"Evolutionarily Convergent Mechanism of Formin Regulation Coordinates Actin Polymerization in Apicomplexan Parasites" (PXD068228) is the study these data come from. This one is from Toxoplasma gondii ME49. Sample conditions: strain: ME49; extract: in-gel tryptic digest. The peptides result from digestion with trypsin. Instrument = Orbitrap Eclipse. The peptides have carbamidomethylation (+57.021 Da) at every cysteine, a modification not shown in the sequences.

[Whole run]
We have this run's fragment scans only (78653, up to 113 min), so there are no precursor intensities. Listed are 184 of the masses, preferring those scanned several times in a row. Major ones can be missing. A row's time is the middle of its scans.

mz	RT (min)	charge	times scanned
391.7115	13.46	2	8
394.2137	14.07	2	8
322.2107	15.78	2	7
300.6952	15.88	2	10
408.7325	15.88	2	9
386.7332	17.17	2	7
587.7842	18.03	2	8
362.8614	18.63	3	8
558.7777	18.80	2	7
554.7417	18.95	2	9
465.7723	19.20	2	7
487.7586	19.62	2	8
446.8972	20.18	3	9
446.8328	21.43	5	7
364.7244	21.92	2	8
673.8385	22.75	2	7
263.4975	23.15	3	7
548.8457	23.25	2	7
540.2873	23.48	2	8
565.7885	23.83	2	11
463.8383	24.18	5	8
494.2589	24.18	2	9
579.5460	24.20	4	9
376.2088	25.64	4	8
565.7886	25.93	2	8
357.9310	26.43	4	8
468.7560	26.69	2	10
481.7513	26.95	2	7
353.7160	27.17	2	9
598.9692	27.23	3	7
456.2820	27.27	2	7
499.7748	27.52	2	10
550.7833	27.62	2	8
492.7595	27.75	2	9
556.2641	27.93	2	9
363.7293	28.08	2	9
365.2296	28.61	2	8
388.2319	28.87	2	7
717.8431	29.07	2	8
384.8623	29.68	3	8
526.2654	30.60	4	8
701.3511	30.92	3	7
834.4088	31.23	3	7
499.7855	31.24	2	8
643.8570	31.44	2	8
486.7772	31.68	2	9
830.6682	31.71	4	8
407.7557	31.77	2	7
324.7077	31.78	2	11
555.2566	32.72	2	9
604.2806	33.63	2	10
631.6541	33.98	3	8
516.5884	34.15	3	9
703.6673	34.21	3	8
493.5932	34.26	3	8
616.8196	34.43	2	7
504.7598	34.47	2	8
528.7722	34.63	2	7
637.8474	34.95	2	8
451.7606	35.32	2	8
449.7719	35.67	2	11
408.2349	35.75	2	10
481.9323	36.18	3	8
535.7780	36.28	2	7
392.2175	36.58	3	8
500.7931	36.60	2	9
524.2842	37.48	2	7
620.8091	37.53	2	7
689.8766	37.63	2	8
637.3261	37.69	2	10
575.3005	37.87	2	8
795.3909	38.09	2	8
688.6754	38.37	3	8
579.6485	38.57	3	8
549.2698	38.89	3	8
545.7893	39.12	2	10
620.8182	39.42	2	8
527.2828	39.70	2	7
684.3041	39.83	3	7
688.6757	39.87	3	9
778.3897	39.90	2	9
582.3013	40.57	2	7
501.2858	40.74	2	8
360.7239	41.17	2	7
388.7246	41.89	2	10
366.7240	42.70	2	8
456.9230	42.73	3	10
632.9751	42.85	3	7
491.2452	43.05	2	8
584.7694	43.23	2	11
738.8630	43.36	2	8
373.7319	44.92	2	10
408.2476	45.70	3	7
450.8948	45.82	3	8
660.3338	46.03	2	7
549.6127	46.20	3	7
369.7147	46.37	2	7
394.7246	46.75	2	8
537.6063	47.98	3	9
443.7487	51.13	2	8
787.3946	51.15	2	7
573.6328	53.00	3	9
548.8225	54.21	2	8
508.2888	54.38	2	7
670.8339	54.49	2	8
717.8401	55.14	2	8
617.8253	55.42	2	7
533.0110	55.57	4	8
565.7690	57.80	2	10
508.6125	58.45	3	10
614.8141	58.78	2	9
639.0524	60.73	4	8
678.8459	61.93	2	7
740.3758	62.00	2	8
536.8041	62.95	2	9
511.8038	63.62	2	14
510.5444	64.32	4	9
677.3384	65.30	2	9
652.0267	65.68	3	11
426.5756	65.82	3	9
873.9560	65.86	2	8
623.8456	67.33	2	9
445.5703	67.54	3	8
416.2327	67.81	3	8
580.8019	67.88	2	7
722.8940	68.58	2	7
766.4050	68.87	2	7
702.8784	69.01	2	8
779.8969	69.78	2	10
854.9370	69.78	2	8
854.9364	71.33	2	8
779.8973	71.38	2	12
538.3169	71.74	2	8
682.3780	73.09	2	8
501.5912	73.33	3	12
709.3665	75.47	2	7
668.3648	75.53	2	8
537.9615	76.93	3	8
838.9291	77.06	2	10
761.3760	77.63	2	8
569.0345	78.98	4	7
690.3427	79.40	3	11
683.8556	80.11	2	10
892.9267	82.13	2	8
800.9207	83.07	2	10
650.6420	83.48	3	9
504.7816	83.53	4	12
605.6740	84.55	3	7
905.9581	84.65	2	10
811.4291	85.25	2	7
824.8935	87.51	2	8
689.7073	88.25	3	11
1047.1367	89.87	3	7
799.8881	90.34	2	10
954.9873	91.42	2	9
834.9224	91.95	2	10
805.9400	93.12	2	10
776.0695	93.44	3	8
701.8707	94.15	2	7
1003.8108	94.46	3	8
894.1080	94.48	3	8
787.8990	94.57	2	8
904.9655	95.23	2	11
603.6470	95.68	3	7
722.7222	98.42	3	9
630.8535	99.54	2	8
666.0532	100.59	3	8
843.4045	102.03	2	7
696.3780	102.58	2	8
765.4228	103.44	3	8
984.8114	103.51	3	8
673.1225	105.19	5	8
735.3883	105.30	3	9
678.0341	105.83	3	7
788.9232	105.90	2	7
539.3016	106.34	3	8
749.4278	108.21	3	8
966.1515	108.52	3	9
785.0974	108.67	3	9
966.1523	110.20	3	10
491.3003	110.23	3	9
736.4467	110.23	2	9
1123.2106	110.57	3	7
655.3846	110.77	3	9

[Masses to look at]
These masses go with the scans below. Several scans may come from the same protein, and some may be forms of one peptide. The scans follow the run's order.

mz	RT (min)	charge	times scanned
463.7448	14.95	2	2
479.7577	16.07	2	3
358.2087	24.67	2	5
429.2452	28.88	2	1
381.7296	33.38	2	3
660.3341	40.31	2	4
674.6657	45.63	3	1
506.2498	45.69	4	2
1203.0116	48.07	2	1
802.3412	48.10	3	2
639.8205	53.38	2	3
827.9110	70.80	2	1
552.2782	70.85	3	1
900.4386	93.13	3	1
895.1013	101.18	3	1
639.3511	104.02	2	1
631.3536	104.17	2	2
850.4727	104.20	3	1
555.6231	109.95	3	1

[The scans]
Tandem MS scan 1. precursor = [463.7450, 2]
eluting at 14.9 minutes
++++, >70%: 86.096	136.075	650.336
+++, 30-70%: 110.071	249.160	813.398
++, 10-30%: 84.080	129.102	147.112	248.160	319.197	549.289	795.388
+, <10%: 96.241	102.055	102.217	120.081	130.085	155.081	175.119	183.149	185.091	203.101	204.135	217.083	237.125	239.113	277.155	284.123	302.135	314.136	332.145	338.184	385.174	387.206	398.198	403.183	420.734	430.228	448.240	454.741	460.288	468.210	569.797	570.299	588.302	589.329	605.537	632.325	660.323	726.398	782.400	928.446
Rank 1: LYTTEATK [confident, 99%]
Peak identities:
| m/z | ion |
|---|---|
| 650.34 | y6 |
| 136.08 | Y immonium |
| 86.10 | L/I immonium |
| 249.16 | a2 |
| 813.40 | y7 |
| 795.39 | y7-H2O |
| 248.16 | y2 |
| 549.29 | y5 |
| 319.20 | y3 |
| 129.10 | y1-H2O |
| 147.11 | y1 |
| 84.08 | K-NH3 immonium |
| 448.24 | y4 |
| 277.16 | b2 |
| 632.33 | y6-H2O |
| 314.14 | internal-TTE-H2O |
| 454.74 | precursor-H2O++ |
| 130.09 | y1-NH3 |
| 403.18 | internal-TTEA |
| 102.06 | E immonium |
| 398.20 | y7-H2O++ |
| 185.09 | internal-TT-H2O |
| 332.15 | internal-TTE |
| 430.23 | y4-H2O |
| 203.10 | internal-TT |
| 302.14 | internal-TEA |
| 284.12 | internal-TEA-H2O |

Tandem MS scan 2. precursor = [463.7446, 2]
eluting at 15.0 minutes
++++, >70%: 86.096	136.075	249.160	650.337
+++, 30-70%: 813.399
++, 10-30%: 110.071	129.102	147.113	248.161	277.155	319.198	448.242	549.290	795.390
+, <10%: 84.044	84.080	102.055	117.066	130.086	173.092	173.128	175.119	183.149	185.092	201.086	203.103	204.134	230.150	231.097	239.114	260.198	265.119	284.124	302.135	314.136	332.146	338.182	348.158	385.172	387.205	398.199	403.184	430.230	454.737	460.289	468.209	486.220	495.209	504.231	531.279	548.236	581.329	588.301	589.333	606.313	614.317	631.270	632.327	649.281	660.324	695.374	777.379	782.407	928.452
Same precursor as scan 1 and at about the same time. The peaks in common include scan 1's b2, y1, y2, y3, y4, y5, y6 and y7.
Rank 1: LYTTEATK [confident, 99%]
Peak identities:
| m/z | ion |
|---|---|
| 136.08 | Y immonium |
| 650.34 | y6 |
| 86.10 | L/I immonium |
| 249.16 | a2 |
| 813.40 | y7 |
| 795.39 | y7-H2O |
| 319.20 | y3 |
| 248.16 | y2 |
| 549.29 | y5 |
| 448.24 | y4 |
| 147.11 | y1 |
| 129.10 | y1-H2O |
| 277.16 | b2 |
| 403.18 | internal-TTEA |
| 314.14 | internal-TTE-H2O |
| 632.33 | y6-H2O |
| 84.08 | K-NH3 immonium |
| 130.09 | y1-NH3 |
| 302.14 | internal-TEA |
| 185.09 | internal-TT-H2O |
| 203.10 | internal-TT |
| 430.23 | y4-H2O |
| 332.15 | internal-TTE |
| 230.15 | y2-H2O |
| 398.20 | y7-H2O++ |
| 84.04 | E-H2O immonium |
| 454.74 | precursor-H2O++ |
| 102.06 | E immonium |
| 531.28 | y5-H2O |
| 284.12 | internal-TEA-H2O |
| 265.12 | internal-YT |
| 173.09 | internal-AT |
| 231.10 | internal-TE |
| 495.21 | internal-YTTE |
| 201.09 | internal-EA |

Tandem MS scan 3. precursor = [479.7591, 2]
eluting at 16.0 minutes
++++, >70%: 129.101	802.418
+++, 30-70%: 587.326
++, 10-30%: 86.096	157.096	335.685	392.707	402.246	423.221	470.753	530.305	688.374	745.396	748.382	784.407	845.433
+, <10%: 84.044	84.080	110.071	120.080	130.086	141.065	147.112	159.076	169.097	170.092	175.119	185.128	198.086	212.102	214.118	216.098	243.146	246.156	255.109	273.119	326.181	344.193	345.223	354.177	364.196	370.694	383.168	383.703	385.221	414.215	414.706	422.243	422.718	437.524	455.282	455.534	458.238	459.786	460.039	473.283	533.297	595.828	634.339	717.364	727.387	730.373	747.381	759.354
Rank 1: GVGGTGGAGGLR [confident, 99%]
Peak identities:
| m/z | ion |
|---|---|
| 802.42 | y10 |
| 129.10 | a2 |
| 587.33 | y7 |
| 392.71 | y10-H2O++ |
| 157.10 | b2 |
| 530.31 | y6 |
| 688.37 | y8 |
| 745.40 | y9 |
| 86.10 | L/I immonium |
| 402.25 | y4 |
| 335.69 | y8-H2O++ |
| 470.75 | precursor-H2O++ |
| 364.20 | y9-H2O++ |
| 473.28 | y5 |
| 175.12 | y1 |
| 159.08 | internal-GT |
| 214.12 | b3 |
| 198.09 | internal-GGT-H2O |
| 216.10 | internal-GGT |
| 354.18 | b5-H2O |
| 385.22 | y4-NH3 |
| 345.22 | y3 |
| 727.39 | y9-H2O |
| 273.12 | internal-GGTG |
| 141.07 | internal-GT-H2O |

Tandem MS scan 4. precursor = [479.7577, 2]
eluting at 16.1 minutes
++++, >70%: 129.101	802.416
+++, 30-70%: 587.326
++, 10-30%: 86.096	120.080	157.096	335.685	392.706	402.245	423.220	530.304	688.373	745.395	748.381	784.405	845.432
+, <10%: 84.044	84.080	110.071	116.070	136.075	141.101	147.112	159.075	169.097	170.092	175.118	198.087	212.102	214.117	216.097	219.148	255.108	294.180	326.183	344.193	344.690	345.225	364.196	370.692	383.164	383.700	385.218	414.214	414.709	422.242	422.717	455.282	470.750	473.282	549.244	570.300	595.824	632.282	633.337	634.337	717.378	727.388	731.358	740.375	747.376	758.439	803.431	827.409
Same precursor as scan 3 and at about the same time. The peaks in common include scan 3's y3, y4, y5, y6, y7, y8, y9 and y10.
Rank 1: GVGGTGGAGGLR [confident, 99%]
Peak identities:
| m/z | ion |
|---|---|
| 802.42 | y10 |
| 129.10 | a2 |
| 587.33 | y7 |
| 157.10 | b2 |
| 530.30 | y6 |
| 86.10 | L/I immonium |
| 688.37 | y8 |
| 392.71 | y10-H2O++ |
| 402.25 | y4 |
| 745.40 | y9 |
| 335.69 | y8-H2O++ |
| 364.20 | y9-H2O++ |
| 175.12 | y1 |
| 470.75 | precursor-H2O++ |
| 473.28 | y5 |
| 214.12 | b3 |
| 216.10 | internal-GGT |
| 385.22 | y4-NH3 |
| 198.09 | internal-GGT-H2O |
| 345.23 | y3 |
| 570.30 | y7-NH3 |
| 159.08 | internal-GT |
| 727.39 | y9-H2O |
| 344.69 | y8++ |

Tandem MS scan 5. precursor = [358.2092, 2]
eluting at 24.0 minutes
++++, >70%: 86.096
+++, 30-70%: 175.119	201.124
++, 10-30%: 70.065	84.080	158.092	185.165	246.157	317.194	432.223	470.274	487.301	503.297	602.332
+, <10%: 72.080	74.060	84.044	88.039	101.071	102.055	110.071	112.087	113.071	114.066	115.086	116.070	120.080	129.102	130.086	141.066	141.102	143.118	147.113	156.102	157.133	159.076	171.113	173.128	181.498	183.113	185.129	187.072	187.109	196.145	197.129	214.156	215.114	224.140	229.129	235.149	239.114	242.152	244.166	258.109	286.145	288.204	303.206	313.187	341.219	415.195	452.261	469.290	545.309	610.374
Rank 1: LGLDAAR [confident, 99%]
Peak identities:
| m/z | ion |
|---|---|
| 86.10 | L/I immonium |
| 175.12 | y1 |
| 602.33 | y6 |
| 317.19 | y3 |
| 158.09 | y1-NH3 |
| 432.22 | y4 |
| 246.16 | y2 |
| 229.13 | y2-NH3 |
| 143.12 | a2 |
| 545.31 | y5 |
| 112.09 | R-NH3 immonium |
| 171.11 | b2 |
| 88.04 | D immonium |
| 187.07 | internal-DA |
| 159.08 | internal-DA-CO |
| 415.20 | y4-NH3 |
| 258.11 | internal-DAA |

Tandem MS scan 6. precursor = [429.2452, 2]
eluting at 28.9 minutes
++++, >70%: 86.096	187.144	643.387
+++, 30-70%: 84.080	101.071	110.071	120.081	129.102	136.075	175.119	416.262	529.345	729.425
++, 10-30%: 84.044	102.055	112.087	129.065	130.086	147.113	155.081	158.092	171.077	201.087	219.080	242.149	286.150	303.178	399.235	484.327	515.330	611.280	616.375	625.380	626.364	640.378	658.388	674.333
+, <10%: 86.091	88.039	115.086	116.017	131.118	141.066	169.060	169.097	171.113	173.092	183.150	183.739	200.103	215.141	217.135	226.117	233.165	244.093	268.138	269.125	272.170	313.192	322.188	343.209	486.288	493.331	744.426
Rank 1: GAAELLQR [confident, 99%]
Peak identities:
| m/z | ion |
|---|---|
| 86.10 | L/I immonium |
| 175.12 | y1 |
| 529.35 | y4 |
| 101.07 | a2 |
| 416.26 | y3 |
| 729.43 | y6 |
| 658.39 | y5 |
| 129.07 | b2 |
| 303.18 | y2 |
| 84.04 | E-H2O immonium |
| 102.06 | E immonium |
| 158.09 | y1-NH3 |
| 286.15 | y2-NH3 |
| 640.38 | y5-H2O |
| 112.09 | R-NH3 immonium |
| 399.24 | y3-NH3 |
| 200.10 | b3 |

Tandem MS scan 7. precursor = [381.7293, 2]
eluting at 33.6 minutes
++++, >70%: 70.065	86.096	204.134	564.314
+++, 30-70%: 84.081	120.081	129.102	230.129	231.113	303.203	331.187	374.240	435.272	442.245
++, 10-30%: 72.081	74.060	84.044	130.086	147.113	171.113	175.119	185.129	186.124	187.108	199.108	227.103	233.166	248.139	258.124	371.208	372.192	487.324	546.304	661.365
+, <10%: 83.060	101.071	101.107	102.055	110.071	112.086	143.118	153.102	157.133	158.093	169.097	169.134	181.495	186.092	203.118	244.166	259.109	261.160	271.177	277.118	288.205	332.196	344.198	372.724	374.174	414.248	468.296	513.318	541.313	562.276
Rank 1: QFLAVGK [probable, 95%]
Peak identities:
| m/z | ion |
|---|---|
| 86.10 | L/I immonium |
| 204.13 | y2 |
| 129.10 | y1-H2O |
| 374.24 | y4 |
| 442.25 | b4-H2O |
| 120.08 | F immonium |
| 84.08 | K-NH3 immonium |
| 303.20 | y3 |
| 147.11 | y1 |
| 371.21 | b3-H2O |
| 258.12 | b2-H2O |
| 130.09 | y1-NH3 |
| 84.04 | Q-NH3 immonium |
| 186.12 | y2-H2O |
| 372.19 | b3-NH3 |
| 487.32 | y5 |
| 72.08 | V immonium |
| 171.11 | internal-AV |
| 248.14 | a2 |
| 233.17 | internal-FL-CO |
| 187.11 | y2-NH3 |
| 185.13 | internal-LA |
| 101.07 | a1 |
| 261.16 | internal-FL |
| 372.72 | precursor-H2O++ |
| 143.12 | internal-AV-CO |
| 157.13 | internal-LA-CO |
| 541.31 | b5-H2O |
| 332.20 | internal-FLA |
| 101.11 | K immonium |
| 259.11 | b2-NH3 |
| 244.17 | y5++ |

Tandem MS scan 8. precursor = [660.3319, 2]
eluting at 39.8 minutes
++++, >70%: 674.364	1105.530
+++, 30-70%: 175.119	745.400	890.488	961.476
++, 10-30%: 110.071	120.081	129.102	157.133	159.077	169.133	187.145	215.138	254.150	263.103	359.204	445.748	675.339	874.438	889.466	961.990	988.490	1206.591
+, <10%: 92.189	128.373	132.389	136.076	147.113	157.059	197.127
Rank 1: LTGSSEAPAFPSR [confident, 99%]
Peak identities:
| m/z | ion |
|---|---|
| 674.36 | y6 |
| 1105.53 | y11 |
| 961.48 | b10 |
| 745.40 | y7 |
| 175.12 | y1 |
| 874.44 | y8 |
| 359.20 | y3 |
| 215.14 | b2 |
| 159.08 | internal-TG |
| 120.08 | F immonium |
| 187.15 | a2 |
| 1206.59 | y12 |
| 254.15 | b3-H2O |
| 197.13 | b2-H2O |

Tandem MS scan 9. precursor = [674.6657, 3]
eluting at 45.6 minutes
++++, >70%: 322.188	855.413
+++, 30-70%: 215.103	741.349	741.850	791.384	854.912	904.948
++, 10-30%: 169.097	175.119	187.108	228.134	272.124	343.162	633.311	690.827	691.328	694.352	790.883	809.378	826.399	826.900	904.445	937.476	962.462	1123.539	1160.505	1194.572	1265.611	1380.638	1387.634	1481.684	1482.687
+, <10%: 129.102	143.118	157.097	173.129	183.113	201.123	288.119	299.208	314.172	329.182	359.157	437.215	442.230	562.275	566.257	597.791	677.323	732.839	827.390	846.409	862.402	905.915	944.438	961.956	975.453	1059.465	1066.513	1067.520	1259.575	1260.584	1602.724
Rank 1: VDVGAVTDAAGEKDKEDFR [confident, 99%]
Peak identities:
| m/z | ion |
|---|---|
| 855.41 | y16++ iso1 |
| 322.19 | y2 |
| 854.91 | y16++ |
| 741.85 | y13++ iso1 |
| 215.10 | b2 |
| 791.38 | y14++ iso1 |
| 741.35 | y13++ |
| 904.95 | y17++ iso1 |
| 1123.54 | y9 |
| 187.11 | a2 |
| 790.88 | y14++ |
| 1194.57 | y10 |
| 228.13 | internal-VGA |
| 694.35 | y5 |
| 904.45 | y17++ |
| 343.16 | internal-DVGA |
| 1482.69 | y13 iso1 |
| 633.31 | y11++ |
| 1481.68 | y13 |
| 809.38 | y6 |
| 826.40 | y15++ |
| 1380.64 | y12 |
| 691.33 | y12++ iso1 |
| 937.48 | y7 |
| 690.83 | y12++ |
| 1265.61 | y11 |
| 175.12 | y1 |
| 272.12 | internal-DVG |
| 961.96 | y18++ |
| 442.23 | b5 |
| 157.10 | internal-VG |
| 129.10 | internal-VG-CO |
| 201.12 | internal-VT |
| 437.22 | y3 |
| 562.28 | y9++ |
| 183.11 | internal-VT-H2O |
| 597.79 | y10++ |
| 288.12 | internal-TDA |
| 1067.52 | y8 iso1 |
| 677.32 | y5-NH3 |
| 1066.51 | y8 |
| 173.13 | internal-VT-CO |
| 329.18 | internal-GAVT |
| 359.16 | internal-TDAA |
| 566.26 | y4 |
| 314.17 | b3 |
| 732.84 | y13-NH3++ |

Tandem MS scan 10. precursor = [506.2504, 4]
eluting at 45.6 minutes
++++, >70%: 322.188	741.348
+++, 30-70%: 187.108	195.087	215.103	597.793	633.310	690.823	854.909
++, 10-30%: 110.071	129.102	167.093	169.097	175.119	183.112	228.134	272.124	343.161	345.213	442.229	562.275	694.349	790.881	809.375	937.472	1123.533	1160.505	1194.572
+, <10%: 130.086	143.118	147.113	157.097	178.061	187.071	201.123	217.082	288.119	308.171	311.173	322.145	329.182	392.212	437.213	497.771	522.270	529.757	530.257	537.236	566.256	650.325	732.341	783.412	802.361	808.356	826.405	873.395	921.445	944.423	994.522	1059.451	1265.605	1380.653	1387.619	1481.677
The same neutral mass as scan 9, in a different charge state and at about the same time. Shared peaks include that scan's y11++, y12, y12++, y13, y13++, y14++, y15++ and y16++.
Rank 1: VDVGAVTDAAGEKDKEDFR [confident, 99%]
Peak identities:
| m/z | ion |
|---|---|
| 322.19 | y2 |
| 741.35 | y13++ |
| 187.11 | a2 |
| 854.91 | y16++ |
| 690.82 | y12++ |
| 633.31 | y11++ |
| 215.10 | b2 |
| 597.79 | y10++ |
| 1123.53 | y9 |
| 562.28 | y9++ |
| 694.35 | y5 |
| 790.88 | y14++ |
| 809.38 | y6 |
| 129.10 | internal-VG-CO |
| 228.13 | internal-VGA |
| 343.16 | internal-DVGA |
| 937.47 | y7 |
| 272.12 | internal-DVG |
| 442.23 | b5 |
| 1194.57 | y10 |
| 175.12 | y1 |
| 183.11 | internal-VT-H2O |
| 201.12 | internal-VT |
| 157.10 | internal-VG |
| 826.41 | y15++ |
| 217.08 | internal-TD |
| 732.34 | y13-H2O++ |
| 288.12 | internal-TDA |
| 1265.61 | y11 |
| 566.26 | y4 |
| 1380.65 | y12 |
| 329.18 | internal-GAVT |
| 187.07 | internal-DA |
| 1481.68 | y13 |
| 437.21 | y3 |

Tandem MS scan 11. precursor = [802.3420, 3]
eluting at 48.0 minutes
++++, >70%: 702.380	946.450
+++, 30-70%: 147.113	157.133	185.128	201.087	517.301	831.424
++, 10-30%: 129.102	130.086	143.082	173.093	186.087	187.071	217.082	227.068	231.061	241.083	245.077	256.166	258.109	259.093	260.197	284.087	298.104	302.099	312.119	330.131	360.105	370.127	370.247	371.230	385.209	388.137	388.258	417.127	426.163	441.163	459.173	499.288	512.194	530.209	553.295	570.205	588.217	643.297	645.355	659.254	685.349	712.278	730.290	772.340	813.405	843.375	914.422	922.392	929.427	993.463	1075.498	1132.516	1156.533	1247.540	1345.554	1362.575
Rank 1: AIAEEEEAAEDDGEDEGQEQIK [confident, 99%]
Peak identities:
| m/z | ion |
|---|---|
| 702.38 | y6 |
| 946.45 | y8 |
| 157.13 | a2 |
| 185.13 | b2 |
| 201.09 | internal-AE |
| 831.42 | y7 |
| 147.11 | y1 |
| 517.30 | y4 |
| 772.34 | b7 |
| 1132.52 | y10 |
| 256.17 | b3 |
| 330.13 | internal-AEE |
| 843.38 | b8 |
| 259.09 | internal-EE |
| 187.07 | internal-GE |
| 302.10 | internal-DGE |
| 245.08 | internal-ED |
| 260.20 | y2 |
| 241.08 | internal-EE-H2O |
| 388.14 | internal-EEE |
| 685.35 | y6-NH3 |
| 1247.54 | y11 |
| 130.09 | y1-NH3 |
| 227.07 | internal-ED-H2O |
| 370.13 | internal-EEE-H2O |
| 813.41 | y7-H2O |
| 929.43 | y8-NH3 |
| 459.17 | internal-AEEE |
| 258.11 | internal-QE |
| 371.23 | y3-NH3 |
| 217.08 | internal-ED-CO |
| 643.30 | b6 |
| 1345.55 | y12-NH3 |
| 1362.58 | y12 |
| 1075.50 | y9 |
| 645.36 | y5 |
| 388.26 | y3 |
| 231.06 | internal-DD |
| 173.09 | internal-AE-CO |
| 385.21 | b4 |
| 312.12 | internal-AEE-H2O |
| 914.42 | b9 |
| 417.13 | internal-EDDG |
| 370.25 | y3-H2O |
| 129.10 | y1-H2O |
| 499.29 | y4-H2O |
| 186.09 | internal-GQ |
| 284.09 | internal-DGE-H2O |
| 143.08 | internal-AA |
| 360.11 | internal-EDD |

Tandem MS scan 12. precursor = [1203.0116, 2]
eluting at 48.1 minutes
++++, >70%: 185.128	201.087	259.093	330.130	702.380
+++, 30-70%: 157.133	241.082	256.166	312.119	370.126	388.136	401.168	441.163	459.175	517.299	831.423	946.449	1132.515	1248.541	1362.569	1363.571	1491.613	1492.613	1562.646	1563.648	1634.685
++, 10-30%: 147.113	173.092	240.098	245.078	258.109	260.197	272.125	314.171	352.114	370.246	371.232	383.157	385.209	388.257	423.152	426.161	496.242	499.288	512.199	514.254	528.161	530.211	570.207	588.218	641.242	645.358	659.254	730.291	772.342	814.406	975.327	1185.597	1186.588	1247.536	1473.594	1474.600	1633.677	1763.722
The same neutral mass as scan 11, at another charge and at about the same time. Shared peaks include that scan's y4, y5, y6, y7, y8, y10, y11 and y12.
Rank 1: AIAEEEEAAEDDGEDEGQEQIK [confident, 99%]
Peak identities:
| m/z | ion |
|---|---|
| 201.09 | internal-AE |
| 330.13 | internal-AEE |
| 185.13 | b2 |
| 702.38 | y6 |
| 259.09 | internal-EE |
| 241.08 | internal-EE-H2O |
| 157.13 | a2 |
| 1132.52 | y10 |
| 1563.65 | y14 iso1 |
| 1363.57 | y12 iso1 |
| 1492.61 | y13 iso1 |
| 256.17 | b3 |
| 517.30 | y4 |
| 831.42 | y7 |
| 312.12 | internal-AEE-H2O |
| 1562.65 | y14 |
| 370.13 | internal-EEE-H2O |
| 1362.57 | y12 |
| 459.18 | internal-AEEE |
| 946.45 | y8 |
| 388.14 | internal-EEE |
| 401.17 | internal-EEAA |
| 1248.54 | y11 iso1 |
| 1491.61 | y13 |
| 258.11 | internal-QE |
| 1247.54 | y11 |
| 385.21 | b4 |
| 388.26 | y3 |
| 173.09 | internal-AE-CO |
| 260.20 | y2 |
| 1474.60 | y13-H2O iso1 |
| 1633.68 | y15 |
| 371.23 | y3-NH3 |
| 370.25 | y3-H2O |
| 499.29 | y4-H2O |
| 514.25 | b5 |
| 272.13 | internal-EAA |
| 147.11 | y1 |
| 496.24 | b5-H2O |
| 1473.59 | y13-H2O |
| 772.34 | b7 |
| 314.17 | internal-IAE |
| 245.08 | internal-ED |
| 240.10 | internal-QE-H2O |
| 645.36 | y5 |

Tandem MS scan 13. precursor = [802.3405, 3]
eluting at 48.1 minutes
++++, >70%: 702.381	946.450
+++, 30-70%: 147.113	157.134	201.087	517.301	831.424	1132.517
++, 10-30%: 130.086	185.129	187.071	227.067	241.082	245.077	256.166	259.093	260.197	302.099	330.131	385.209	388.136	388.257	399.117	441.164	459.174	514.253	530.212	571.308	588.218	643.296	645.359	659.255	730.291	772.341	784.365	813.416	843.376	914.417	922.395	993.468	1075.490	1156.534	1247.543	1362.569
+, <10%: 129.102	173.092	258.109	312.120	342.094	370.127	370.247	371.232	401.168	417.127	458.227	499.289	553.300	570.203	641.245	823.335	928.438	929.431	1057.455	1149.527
The same precursor as scan 11 and at about the same time. The peaks in common include that scan's y5, y6, y7, y8, y9, y10, y11 and y12.
Rank 1: AIAEEEEAAEDDGEDEGQEQIK [confident, 99%]
Peak identities:
| m/z | ion |
|---|---|
| 702.38 | y6 |
| 946.45 | y8 |
| 831.42 | y7 |
| 157.13 | a2 |
| 1132.52 | y10 |
| 517.30 | y4 |
| 147.11 | y1 |
| 201.09 | internal-AE |
| 843.38 | b8 |
| 185.13 | b2 |
| 772.34 | b7 |
| 330.13 | internal-AEE |
| 260.20 | y2 |
| 1362.57 | y12 |
| 245.08 | internal-ED |
| 914.42 | b9 |
| 388.26 | y3 |
| 187.07 | internal-GE |
| 130.09 | y1-NH3 |
| 259.09 | internal-EE |
| 256.17 | b3 |
| 1075.49 | y9 |
| 813.42 | y7-H2O |
| 241.08 | internal-EE-H2O |
| 643.30 | b6 |
| 459.17 | internal-AEEE |
| 1247.54 | y11 |
| 302.10 | internal-DGE |
| 514.25 | b5 |
| 645.36 | y5 |
| 388.14 | internal-EEE |
| 227.07 | internal-ED-H2O |
| 385.21 | b4 |
| 371.23 | y3-NH3 |
| 370.25 | y3-H2O |
| 417.13 | internal-EDDG |
| 401.17 | internal-EEAA |
| 173.09 | internal-AE-CO |
| 129.10 | y1-H2O |
| 929.43 | y8-NH3 |
| 499.29 | y4-H2O |
| 370.13 | internal-EEE-H2O |
| 928.44 | y8-H2O |
| 258.11 | internal-QE |
| 312.12 | internal-AEE-H2O |

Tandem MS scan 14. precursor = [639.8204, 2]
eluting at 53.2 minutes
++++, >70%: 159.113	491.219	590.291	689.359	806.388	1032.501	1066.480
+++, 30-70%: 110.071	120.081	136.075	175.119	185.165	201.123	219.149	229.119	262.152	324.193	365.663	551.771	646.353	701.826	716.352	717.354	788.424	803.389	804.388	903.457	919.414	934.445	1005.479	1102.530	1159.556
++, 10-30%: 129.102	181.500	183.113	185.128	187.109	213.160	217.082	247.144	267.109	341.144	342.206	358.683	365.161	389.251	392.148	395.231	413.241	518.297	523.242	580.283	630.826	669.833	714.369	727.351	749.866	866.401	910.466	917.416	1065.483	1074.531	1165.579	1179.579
Rank 1: VFEDVVVGGDSR [confident, 99%]
Peak identities:
| m/z | ion |
|---|---|
| 1032.50 | y10 |
| 590.29 | b5 |
| 689.36 | b6 |
| 491.22 | b4 |
| 120.08 | F immonium |
| 219.15 | a2 |
| 262.15 | y2 |
| 175.12 | y1 |
| 903.46 | y9 |
| 788.42 | b7 |
| 247.14 | b2 |
| 413.24 | internal-DVVV |
| 1179.58 | y11 |
| 392.15 | internal-FED |
| 630.83 | precursor-H2O++ |

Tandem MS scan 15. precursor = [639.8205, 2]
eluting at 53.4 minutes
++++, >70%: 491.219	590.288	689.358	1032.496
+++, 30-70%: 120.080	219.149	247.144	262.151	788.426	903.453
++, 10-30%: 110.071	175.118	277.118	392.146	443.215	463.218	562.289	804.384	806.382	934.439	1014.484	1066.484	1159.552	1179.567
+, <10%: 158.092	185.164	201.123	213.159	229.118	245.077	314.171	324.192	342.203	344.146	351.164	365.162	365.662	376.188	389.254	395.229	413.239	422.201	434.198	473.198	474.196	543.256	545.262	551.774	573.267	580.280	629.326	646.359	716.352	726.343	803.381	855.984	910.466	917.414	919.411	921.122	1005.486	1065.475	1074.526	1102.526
Same precursor as scan 14 and at about the same time. Shared peaks include that scan's b5, b6, b7, y1, y2, y9, y10 and y11.
Rank 1: VFEDVVVGGDSR [confident, 99%]
Peak identities:
| m/z | ion |
|---|---|
| 689.36 | b6 |
| 491.22 | b4 |
| 590.29 | b5 |
| 1032.50 | y10 |
| 262.15 | y2 |
| 903.45 | y9 |
| 219.15 | a2 |
| 788.43 | b7 |
| 247.14 | b2 |
| 120.08 | F immonium |
| 392.15 | internal-FED |
| 277.12 | internal-FE |
| 1179.57 | y11 |
| 463.22 | a4 |
| 175.12 | y1 |
| 443.22 | internal-EDVV |
| 1014.48 | y10-H2O |
| 344.15 | internal-EDV |
| 413.24 | internal-DVVV |
| 434.20 | y4 |
| 314.17 | internal-DVV |
| 376.19 | b3 |
| 573.27 | y6-NH3 |
| 245.08 | internal-ED |
| 474.20 | y5-NH3 |
| 473.20 | b4-H2O |
| 158.09 | y1-NH3 |
Probable co-eluting peptide: IVFDSPVCNAR, charge 2, m/z 639.32; its peaks: b2 213.16, b5 562.29, y6 716.35, y7 803.38, y9 1065.48

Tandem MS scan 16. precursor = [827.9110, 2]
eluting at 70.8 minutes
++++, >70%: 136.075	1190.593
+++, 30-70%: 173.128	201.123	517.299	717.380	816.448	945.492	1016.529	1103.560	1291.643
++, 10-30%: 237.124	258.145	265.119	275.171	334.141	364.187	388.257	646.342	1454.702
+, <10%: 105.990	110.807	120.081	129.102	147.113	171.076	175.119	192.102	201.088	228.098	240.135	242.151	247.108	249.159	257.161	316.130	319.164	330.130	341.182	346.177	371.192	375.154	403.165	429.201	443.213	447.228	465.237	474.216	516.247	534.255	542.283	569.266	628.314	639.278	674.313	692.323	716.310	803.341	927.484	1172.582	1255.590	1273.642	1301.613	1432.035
Rank 1: SLYTSSAEVAEELQK [confident, 99%]
Peak identities:
| m/z | ion |
|---|---|
| 136.08 | Y immonium |
| 1190.59 | y11 |
| 173.13 | a2 |
| 1291.64 | y12 |
| 717.38 | y6 |
| 1103.56 | y10 |
| 1016.53 | y9 |
| 945.49 | y8 |
| 816.45 | y7 |
| 201.12 | b2 |
| 517.30 | y4 |
| 646.34 | y5 |
| 265.12 | internal-YT |
| 388.26 | y3 |
| 1454.70 | y13 |
| 237.12 | internal-YT-CO |
| 364.19 | b3 |
| 275.17 | y2 |
| 258.15 | y2-NH3 |
| 465.24 | b4 |
| 927.48 | y8-H2O |
| 330.13 | internal-AEE |
| 147.11 | y1 |
| 129.10 | y1-H2O |
| 257.16 | y2-H2O |
| 447.23 | b4-H2O |
| 247.11 | internal-YT-H2O |
| 201.09 | internal-AE |
| 1172.58 | y11-H2O |
| 443.21 | internal-AEEL |
| 375.15 | internal-SSAE |
| 534.26 | b5-H2O |
| 371.19 | internal-ELQ |
| 429.20 | internal-EVAE |
| 692.32 | b7-H2O |
| 242.15 | internal-LQ |
| 346.18 | b3-H2O |

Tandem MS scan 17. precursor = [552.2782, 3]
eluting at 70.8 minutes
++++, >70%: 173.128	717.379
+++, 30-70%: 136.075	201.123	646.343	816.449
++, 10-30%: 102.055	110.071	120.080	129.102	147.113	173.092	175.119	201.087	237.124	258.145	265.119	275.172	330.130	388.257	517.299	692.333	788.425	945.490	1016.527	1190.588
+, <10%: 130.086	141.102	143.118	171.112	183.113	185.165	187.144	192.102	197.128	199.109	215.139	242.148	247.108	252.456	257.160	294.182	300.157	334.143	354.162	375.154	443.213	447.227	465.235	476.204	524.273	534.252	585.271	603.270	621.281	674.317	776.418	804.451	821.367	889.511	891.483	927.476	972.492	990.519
Same neutral mass as scan 16, in a different charge state and at about the same time. Recurring here: that scan's y3, y4, y5, y6, y7, y8, y9 and y11.
Rank 1: SLYTSSAEVAEELQK [confident, 99%]
Peak identities:
| m/z | ion |
|---|---|
| 717.38 | y6 |
| 173.13 | a2 |
| 646.34 | y5 |
| 136.08 | Y immonium |
| 816.45 | y7 |
| 201.12 | b2 |
| 517.30 | y4 |
| 129.10 | y1-H2O |
| 945.49 | y8 |
| 388.26 | y3 |
| 1190.59 | y11 |
| 201.09 | internal-AE |
| 258.15 | y2-NH3 |
| 275.17 | y2 |
| 237.12 | internal-YT-CO |
| 147.11 | y1 |
| 330.13 | internal-AEE |
| 265.12 | internal-YT |
| 102.06 | E immonium |
| 692.33 | b7-H2O |
| 1016.53 | y9 |
| 173.09 | internal-AE-CO |
| 247.11 | internal-YT-H2O |
| 257.16 | y2-H2O |
| 465.24 | b4 |
| 130.09 | y1-NH3 |
| 447.23 | b4-H2O |
| 171.11 | internal-VA |
| 242.15 | internal-LQ |
| 443.21 | internal-AEEL |
| 927.48 | y8-H2O |
| 375.15 | internal-SSAE |
| 534.25 | b5-H2O |
| 821.37 | b8-H2O |
| 300.16 | internal-AEV |
| 143.12 | internal-VA-CO |
| 183.11 | b2-H2O |

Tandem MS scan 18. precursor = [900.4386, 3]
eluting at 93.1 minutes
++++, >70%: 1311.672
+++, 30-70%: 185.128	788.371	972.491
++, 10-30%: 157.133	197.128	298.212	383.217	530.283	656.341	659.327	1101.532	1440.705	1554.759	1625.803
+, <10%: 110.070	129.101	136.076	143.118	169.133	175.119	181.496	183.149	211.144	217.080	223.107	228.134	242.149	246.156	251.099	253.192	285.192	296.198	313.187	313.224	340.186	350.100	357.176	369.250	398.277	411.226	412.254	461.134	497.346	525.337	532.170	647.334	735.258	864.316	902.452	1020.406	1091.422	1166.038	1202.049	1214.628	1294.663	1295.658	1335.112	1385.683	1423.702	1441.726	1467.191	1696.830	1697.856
Rank 1: ALLAGVESDM[+15.9949]AANEPLEAIEEFHAR [confident, 99%]
Peak identities:
| m/z | ion |
|---|---|
| 1311.67 | y11 |
| 972.49 | y8 |
| 185.13 | b2 |
| 788.37 | y6 |
| 1101.53 | y9 |
| 157.13 | a2 |
| 1554.76 | y13 |
| 298.21 | b3 |
| 659.33 | y5 |
| 1440.71 | y12 |
| 530.28 | y4 |
| 383.22 | y3 |
| 1625.80 | y14 |
| 656.34 | y11++ |
| 183.15 | internal-PL-CO |
| 1214.63 | y10 |
| 246.16 | y2 |
| 411.23 | internal-PLEA |
| 340.19 | internal-EPL |
| 175.12 | y1 |
| 1696.83 | y15 |
| 242.15 | internal-LAG |
| 211.14 | internal-PL |
| 369.25 | b4 |
| 497.35 | a6 |
| 357.18 | internal-AGVE |
| 350.10 | internal-SDM[+15.9949] |
| 228.13 | internal-AGV |
| 1166.04 | y21++ |
| 110.07 | H immonium |
| 1423.70 | y12-NH3 |
| 525.34 | b6 |
| 217.08 | internal-ES |
| 647.33 | y11-H2O++ |

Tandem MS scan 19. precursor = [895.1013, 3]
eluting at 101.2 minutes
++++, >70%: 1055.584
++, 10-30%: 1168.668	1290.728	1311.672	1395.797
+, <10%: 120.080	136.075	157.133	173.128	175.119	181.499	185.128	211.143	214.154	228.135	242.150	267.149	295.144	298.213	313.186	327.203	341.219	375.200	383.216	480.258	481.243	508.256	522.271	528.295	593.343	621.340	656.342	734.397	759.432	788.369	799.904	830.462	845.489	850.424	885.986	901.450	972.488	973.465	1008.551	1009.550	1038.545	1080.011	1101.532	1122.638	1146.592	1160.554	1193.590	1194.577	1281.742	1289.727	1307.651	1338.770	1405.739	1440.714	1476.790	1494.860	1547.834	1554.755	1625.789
Against scan 18, this peptide measures about 16.01 Da lighter. Recurring here: scan 18's y6, y8, y9, y11, y11++, y12, y13 and y14.
Rank 1: ALLAGVESDMAANEPLEAIEEFHAR [probable, 90%]
Peak identities:
| m/z | ion |
|---|---|
| 1311.67 | y11 |
| 972.49 | y8 |
| 185.13 | b2 |
| 788.37 | y6 |
| 120.08 | F immonium |
| 1101.53 | y9 |
| 1625.79 | y14 |
| 901.45 | y7 |
| 298.21 | b3 |
| 1554.76 | y13 |
| 1440.71 | y12 |
| 157.13 | a2 |
| 175.12 | y1 |
| 383.22 | y3 |
| 656.34 | y11++ |
Probable co-eluting peptide: FFVGGIIPQATELQIR, charge 2, m/z 895.00; its peaks: b2 295.14, b5 508.26, b6 621.34, y6 759.43, y9 1055.58, y10 1168.67, y12 1338.77, y13 1395.80, y14 1494.86

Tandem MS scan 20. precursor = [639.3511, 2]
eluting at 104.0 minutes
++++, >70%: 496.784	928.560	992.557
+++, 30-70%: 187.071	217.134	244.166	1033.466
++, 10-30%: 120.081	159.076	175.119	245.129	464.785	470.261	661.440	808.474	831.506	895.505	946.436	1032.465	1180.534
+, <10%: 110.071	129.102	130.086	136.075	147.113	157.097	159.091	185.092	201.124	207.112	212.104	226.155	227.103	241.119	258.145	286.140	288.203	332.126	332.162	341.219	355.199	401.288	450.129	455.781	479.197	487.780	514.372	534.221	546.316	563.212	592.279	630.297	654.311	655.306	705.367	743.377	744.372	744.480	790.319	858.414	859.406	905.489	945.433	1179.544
Rank 1: DAVPSM[+15.9949]FLLIR [confident, 99%]
Peak identities:
| m/z | ion |
|---|---|
| 928.56 | y8-CH4SO |
| 992.56 | y8 |
| 496.78 | y8++ |
| 187.07 | b2 |
| 895.51 | y7 |
| 464.79 | y8-CH4SO++ |
| 661.44 | y5 |
| 120.08 | F immonium |
| 831.51 | y7-CH4SO |
| 159.08 | a2 |
| 808.47 | y6 |
| 175.12 | y1 |
| 401.29 | y3 |
| 514.37 | y4 |
| 286.14 | b3 |
| 185.09 | internal-PS |
| 744.48 | y6-CH4SO |
| 157.10 | internal-PS-CO |
| 288.20 | y2 |
| 859.41 | b8-H2O |
| 355.20 | internal-AVPS |
| 546.32 | y9++ |
| 487.78 | y8-H2O++ |
| 258.15 | a3 |
| 332.13 | internal-PSM[+15.9949] |
| 479.20 | internal-PSM[+15.9949]F |
| 592.28 | internal-PSM[+15.9949]FL |
| 705.37 | internal-PSM[+15.9949]FLL |

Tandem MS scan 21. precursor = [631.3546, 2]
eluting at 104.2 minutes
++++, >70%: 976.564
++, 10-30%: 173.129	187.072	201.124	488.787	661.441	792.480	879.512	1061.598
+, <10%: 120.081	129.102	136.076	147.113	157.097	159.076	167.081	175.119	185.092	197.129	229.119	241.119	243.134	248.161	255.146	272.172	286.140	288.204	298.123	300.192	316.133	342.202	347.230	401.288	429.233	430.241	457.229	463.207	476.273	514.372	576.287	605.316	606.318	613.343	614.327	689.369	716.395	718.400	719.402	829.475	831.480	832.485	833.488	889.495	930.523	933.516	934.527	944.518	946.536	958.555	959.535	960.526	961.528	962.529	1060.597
Compared with scan 20, this peptide measures about 15.99 Da lighter. Recurring here: scan 20's b2, b3, y1, y2, y3, y4 and y5. Shifted by that mass, divided by the ion's charge: that scan's y6 to 792.48, y7 to 879.51, y8 to 976.56, y8++ to 488.79.
Rank 1: DAVPSMFLLIR [confident, 99%]
Peak identities:
| m/z | ion |
|---|---|
| 976.56 | y8 |
| 879.51 | y7 |
| 488.79 | y8++ |
| 187.07 | b2 |
| 792.48 | y6 |
| 661.44 | y5 |
| 159.08 | a2 |
| 175.12 | y1 |
| 185.09 | internal-PS |
| 514.37 | y4 |
| 286.14 | b3 |
| 120.08 | F immonium |
| 401.29 | y3 |
| 157.10 | internal-PS-CO |
| 576.29 | internal-PSMFL |
| 689.37 | internal-PSMFLL |
| 298.12 | internal-PSM-H2O |
| 958.56 | y8-H2O |
| 288.20 | y2 |
| 197.13 | internal-VP |
| 316.13 | internal-PSM |
| 167.08 | internal-PS-H2O |
| 959.54 | y8-NH3 |

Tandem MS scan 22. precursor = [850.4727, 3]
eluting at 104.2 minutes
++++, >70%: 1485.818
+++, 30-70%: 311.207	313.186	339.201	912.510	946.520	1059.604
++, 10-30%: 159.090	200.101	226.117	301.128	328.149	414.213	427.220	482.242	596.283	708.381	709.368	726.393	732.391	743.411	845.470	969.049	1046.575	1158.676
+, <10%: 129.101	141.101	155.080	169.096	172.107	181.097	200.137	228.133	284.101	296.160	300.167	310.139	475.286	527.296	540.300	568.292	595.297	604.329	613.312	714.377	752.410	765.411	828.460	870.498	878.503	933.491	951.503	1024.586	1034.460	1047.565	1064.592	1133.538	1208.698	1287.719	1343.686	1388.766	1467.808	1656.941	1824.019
Rank 1: QALWNLPAGLPTEVITLQEEAKK [confident, 99%]
Peak identities:
| m/z | ion |
|---|---|
| 1485.82 | y13 |
| 912.51 | y17++ |
| 946.52 | y8 |
| 339.20 | internal-LPAG |
| 313.19 | b3 |
| 1059.60 | y9 |
| 226.12 | internal-PAG |
| 709.37 | b6-NH3 |
| 743.41 | y13++ |
| 301.13 | internal-WN |
| 1158.68 | y10 |
| 200.10 | b2 |
| 159.09 | W immonium |
| 414.21 | internal-LWN |
| 427.22 | internal-PTEV |
| 708.38 | b6-H2O |
| 969.05 | y18++ |
| 845.47 | y7 |
| 328.15 | internal-PTE |
| 596.28 | b5-NH3 |
| 1046.58 | b10-H2O |
| 482.24 | b4-NH3 |
| 726.39 | b6 |
| 732.39 | y6 |
| 1467.81 | y13-H2O |
| 310.14 | internal-PTE-H2O |
| 1047.57 | b10-NH3 |
| 1824.02 | y17 |
| 129.10 | y1-H2O |
| 1388.77 | y12 |
| 172.11 | a2 |
| 1287.72 | y11 |
| 933.49 | b9-H2O |
| 540.30 | internal-PTEVI |
| 604.33 | y5 |
| 296.16 | b3-NH3 |
| 595.30 | b5-H2O |
| 169.10 | internal-PA |
| 951.50 | b9 |
| 200.14 | internal-AK |
| 613.31 | b5 |
| 1064.59 | b10 |
| 475.29 | y4 |
| 828.46 | y15++ |
| 141.10 | internal-PA-CO |
| 714.38 | y6-H2O |
| 527.30 | internal-LWNL |
| 228.13 | internal-NL |

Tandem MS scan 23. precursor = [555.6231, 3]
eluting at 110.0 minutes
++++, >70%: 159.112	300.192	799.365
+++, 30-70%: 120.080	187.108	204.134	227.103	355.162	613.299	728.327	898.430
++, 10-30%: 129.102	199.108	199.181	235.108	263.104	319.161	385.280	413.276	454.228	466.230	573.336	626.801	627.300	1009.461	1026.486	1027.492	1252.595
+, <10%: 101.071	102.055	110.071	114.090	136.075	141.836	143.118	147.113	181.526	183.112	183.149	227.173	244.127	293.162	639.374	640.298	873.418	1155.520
Rank 1: SVLIPEQVADFFDGK [confident, 99%]
Peak identities:
| m/z | ion |
|---|---|
| 159.11 | a2 |
| 799.37 | y7 |
| 300.19 | b3 |
| 355.16 | internal-PEQ |
| 187.11 | b2 |
| 728.33 | y6 |
| 120.08 | F immonium |
| 613.30 | y5 |
| 227.10 | internal-PE |
| 204.13 | y2 |
| 898.43 | y8 |
| 199.11 | internal-PE-CO |
| 413.28 | b4 |
| 466.23 | y4 |
| 454.23 | internal-PEQV |
| 319.16 | y3 |
| 627.30 | y11++ iso1 |
| 626.80 | y11++ |
| 1009.46 | y9-NH3 |
| 385.28 | a4 |
| 1027.49 | y9 iso1 |
| 263.10 | internal-DF |
| 1252.60 | y11 |
| 1026.49 | y9 |
| 129.10 | y1-H2O |
| 235.11 | internal-DF-CO |
| 1155.52 | y10 |
| 101.07 | Q immonium |
| 640.30 | internal-PEQVAD |
| 639.37 | b6 |
| 147.11 | y1 |
| 102.06 | E immonium |

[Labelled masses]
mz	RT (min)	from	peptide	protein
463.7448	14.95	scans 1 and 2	LYTTEATK	DEAD/DEAH box helicase domain-containing protein (A0A125YTI6)
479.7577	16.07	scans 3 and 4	GVGGTGGAGGLR	DEAD/DEAH box helicase domain-containing protein (A0A125YTI6)
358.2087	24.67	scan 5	LGLDAAR	HECT-domain (Ubiquitin-transferase) domain-containing protein (S8FEZ8)
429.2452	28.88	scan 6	GAAELLQR	HECT-domain (Ubiquitin-transferase) domain-containing protein (S8FEZ8)
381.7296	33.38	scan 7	QFLAVGK	DEAD/DEAH box helicase domain-containing protein (A0A125YTI6)
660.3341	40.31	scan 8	LTGSSEAPAFPSR	HECT-domain (Ubiquitin-transferase) domain-containing protein (S8FEZ8)
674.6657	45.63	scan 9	VDVGAVTDAAGEKDKEDFR	DEAD/DEAH box helicase domain-containing protein (A0A125YTI6)
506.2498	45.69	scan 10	VDVGAVTDAAGEKDKEDFR	DEAD/DEAH box helicase domain-containing protein (A0A125YTI6)
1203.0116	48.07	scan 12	AIAEEEEAAEDDGEDEGQEQIK	DEAD/DEAH box helicase domain-containing protein (A0A125YTI6)
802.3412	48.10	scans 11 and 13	AIAEEEEAAEDDGEDEGQEQIK	DEAD/DEAH box helicase domain-containing protein (A0A125YTI6)
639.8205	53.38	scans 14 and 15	VFEDVVVGGDSR	DEAD/DEAH box helicase domain-containing protein (A0A125YTI6)
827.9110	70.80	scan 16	SLYTSSAEVAEELQK	DEAD/DEAH box helicase domain-containing protein (A0A125YTI6)
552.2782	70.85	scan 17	SLYTSSAEVAEELQK	DEAD/DEAH box helicase domain-containing protein (A0A125YTI6)
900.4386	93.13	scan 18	ALLAGVESDM[+15.9949]AANEPLEAIEEFHAR	DEAD/DEAH box helicase domain-containing protein (A0A125YTI6)
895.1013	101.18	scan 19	ALLAGVESDMAANEPLEAIEEFHAR	DEAD/DEAH box helicase domain-containing protein (A0A125YTI6)
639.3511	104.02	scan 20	DAVPSM[+15.9949]FLLIR	DEAD/DEAH box helicase domain-containing protein (A0A125YTI6)
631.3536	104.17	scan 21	DAVPSMFLLIR	DEAD/DEAH box helicase domain-containing protein (A0A125YTI6)
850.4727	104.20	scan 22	QALWNLPAGLPTEVITLQEEAKK	DEAD/DEAH box helicase domain-containing protein (A0A125YTI6)
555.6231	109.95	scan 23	SVLIPEQVADFFDGK	DEAD/DEAH box helicase domain-containing protein (A0A125YTI6)

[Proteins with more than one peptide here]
- Scans 1, 2, 3, 4, 7, 9, 10, 11, 12, 13, 14, 15, 16, 17, 18, 19, 20, 21, 22 and 23: 11 peptides of DEAD/DEAH box helicase domain-containing protein (TGME49_294350, A0A125YTI6). These scans cover residues 209-227, 352-374, 447-469, 548-572, 615-626, 639-667, 706-713 and 720-749 of its 2434 residues.
- Scans 5, 6 and 8: 3 peptides of HECT-domain (Ubiquitin-transferase) domain-containing protein (TGME49_209000, S8FEZ8). These scans cover residues 1496-1508, 5650-5657 and 7970-7976 of its 12299 residues.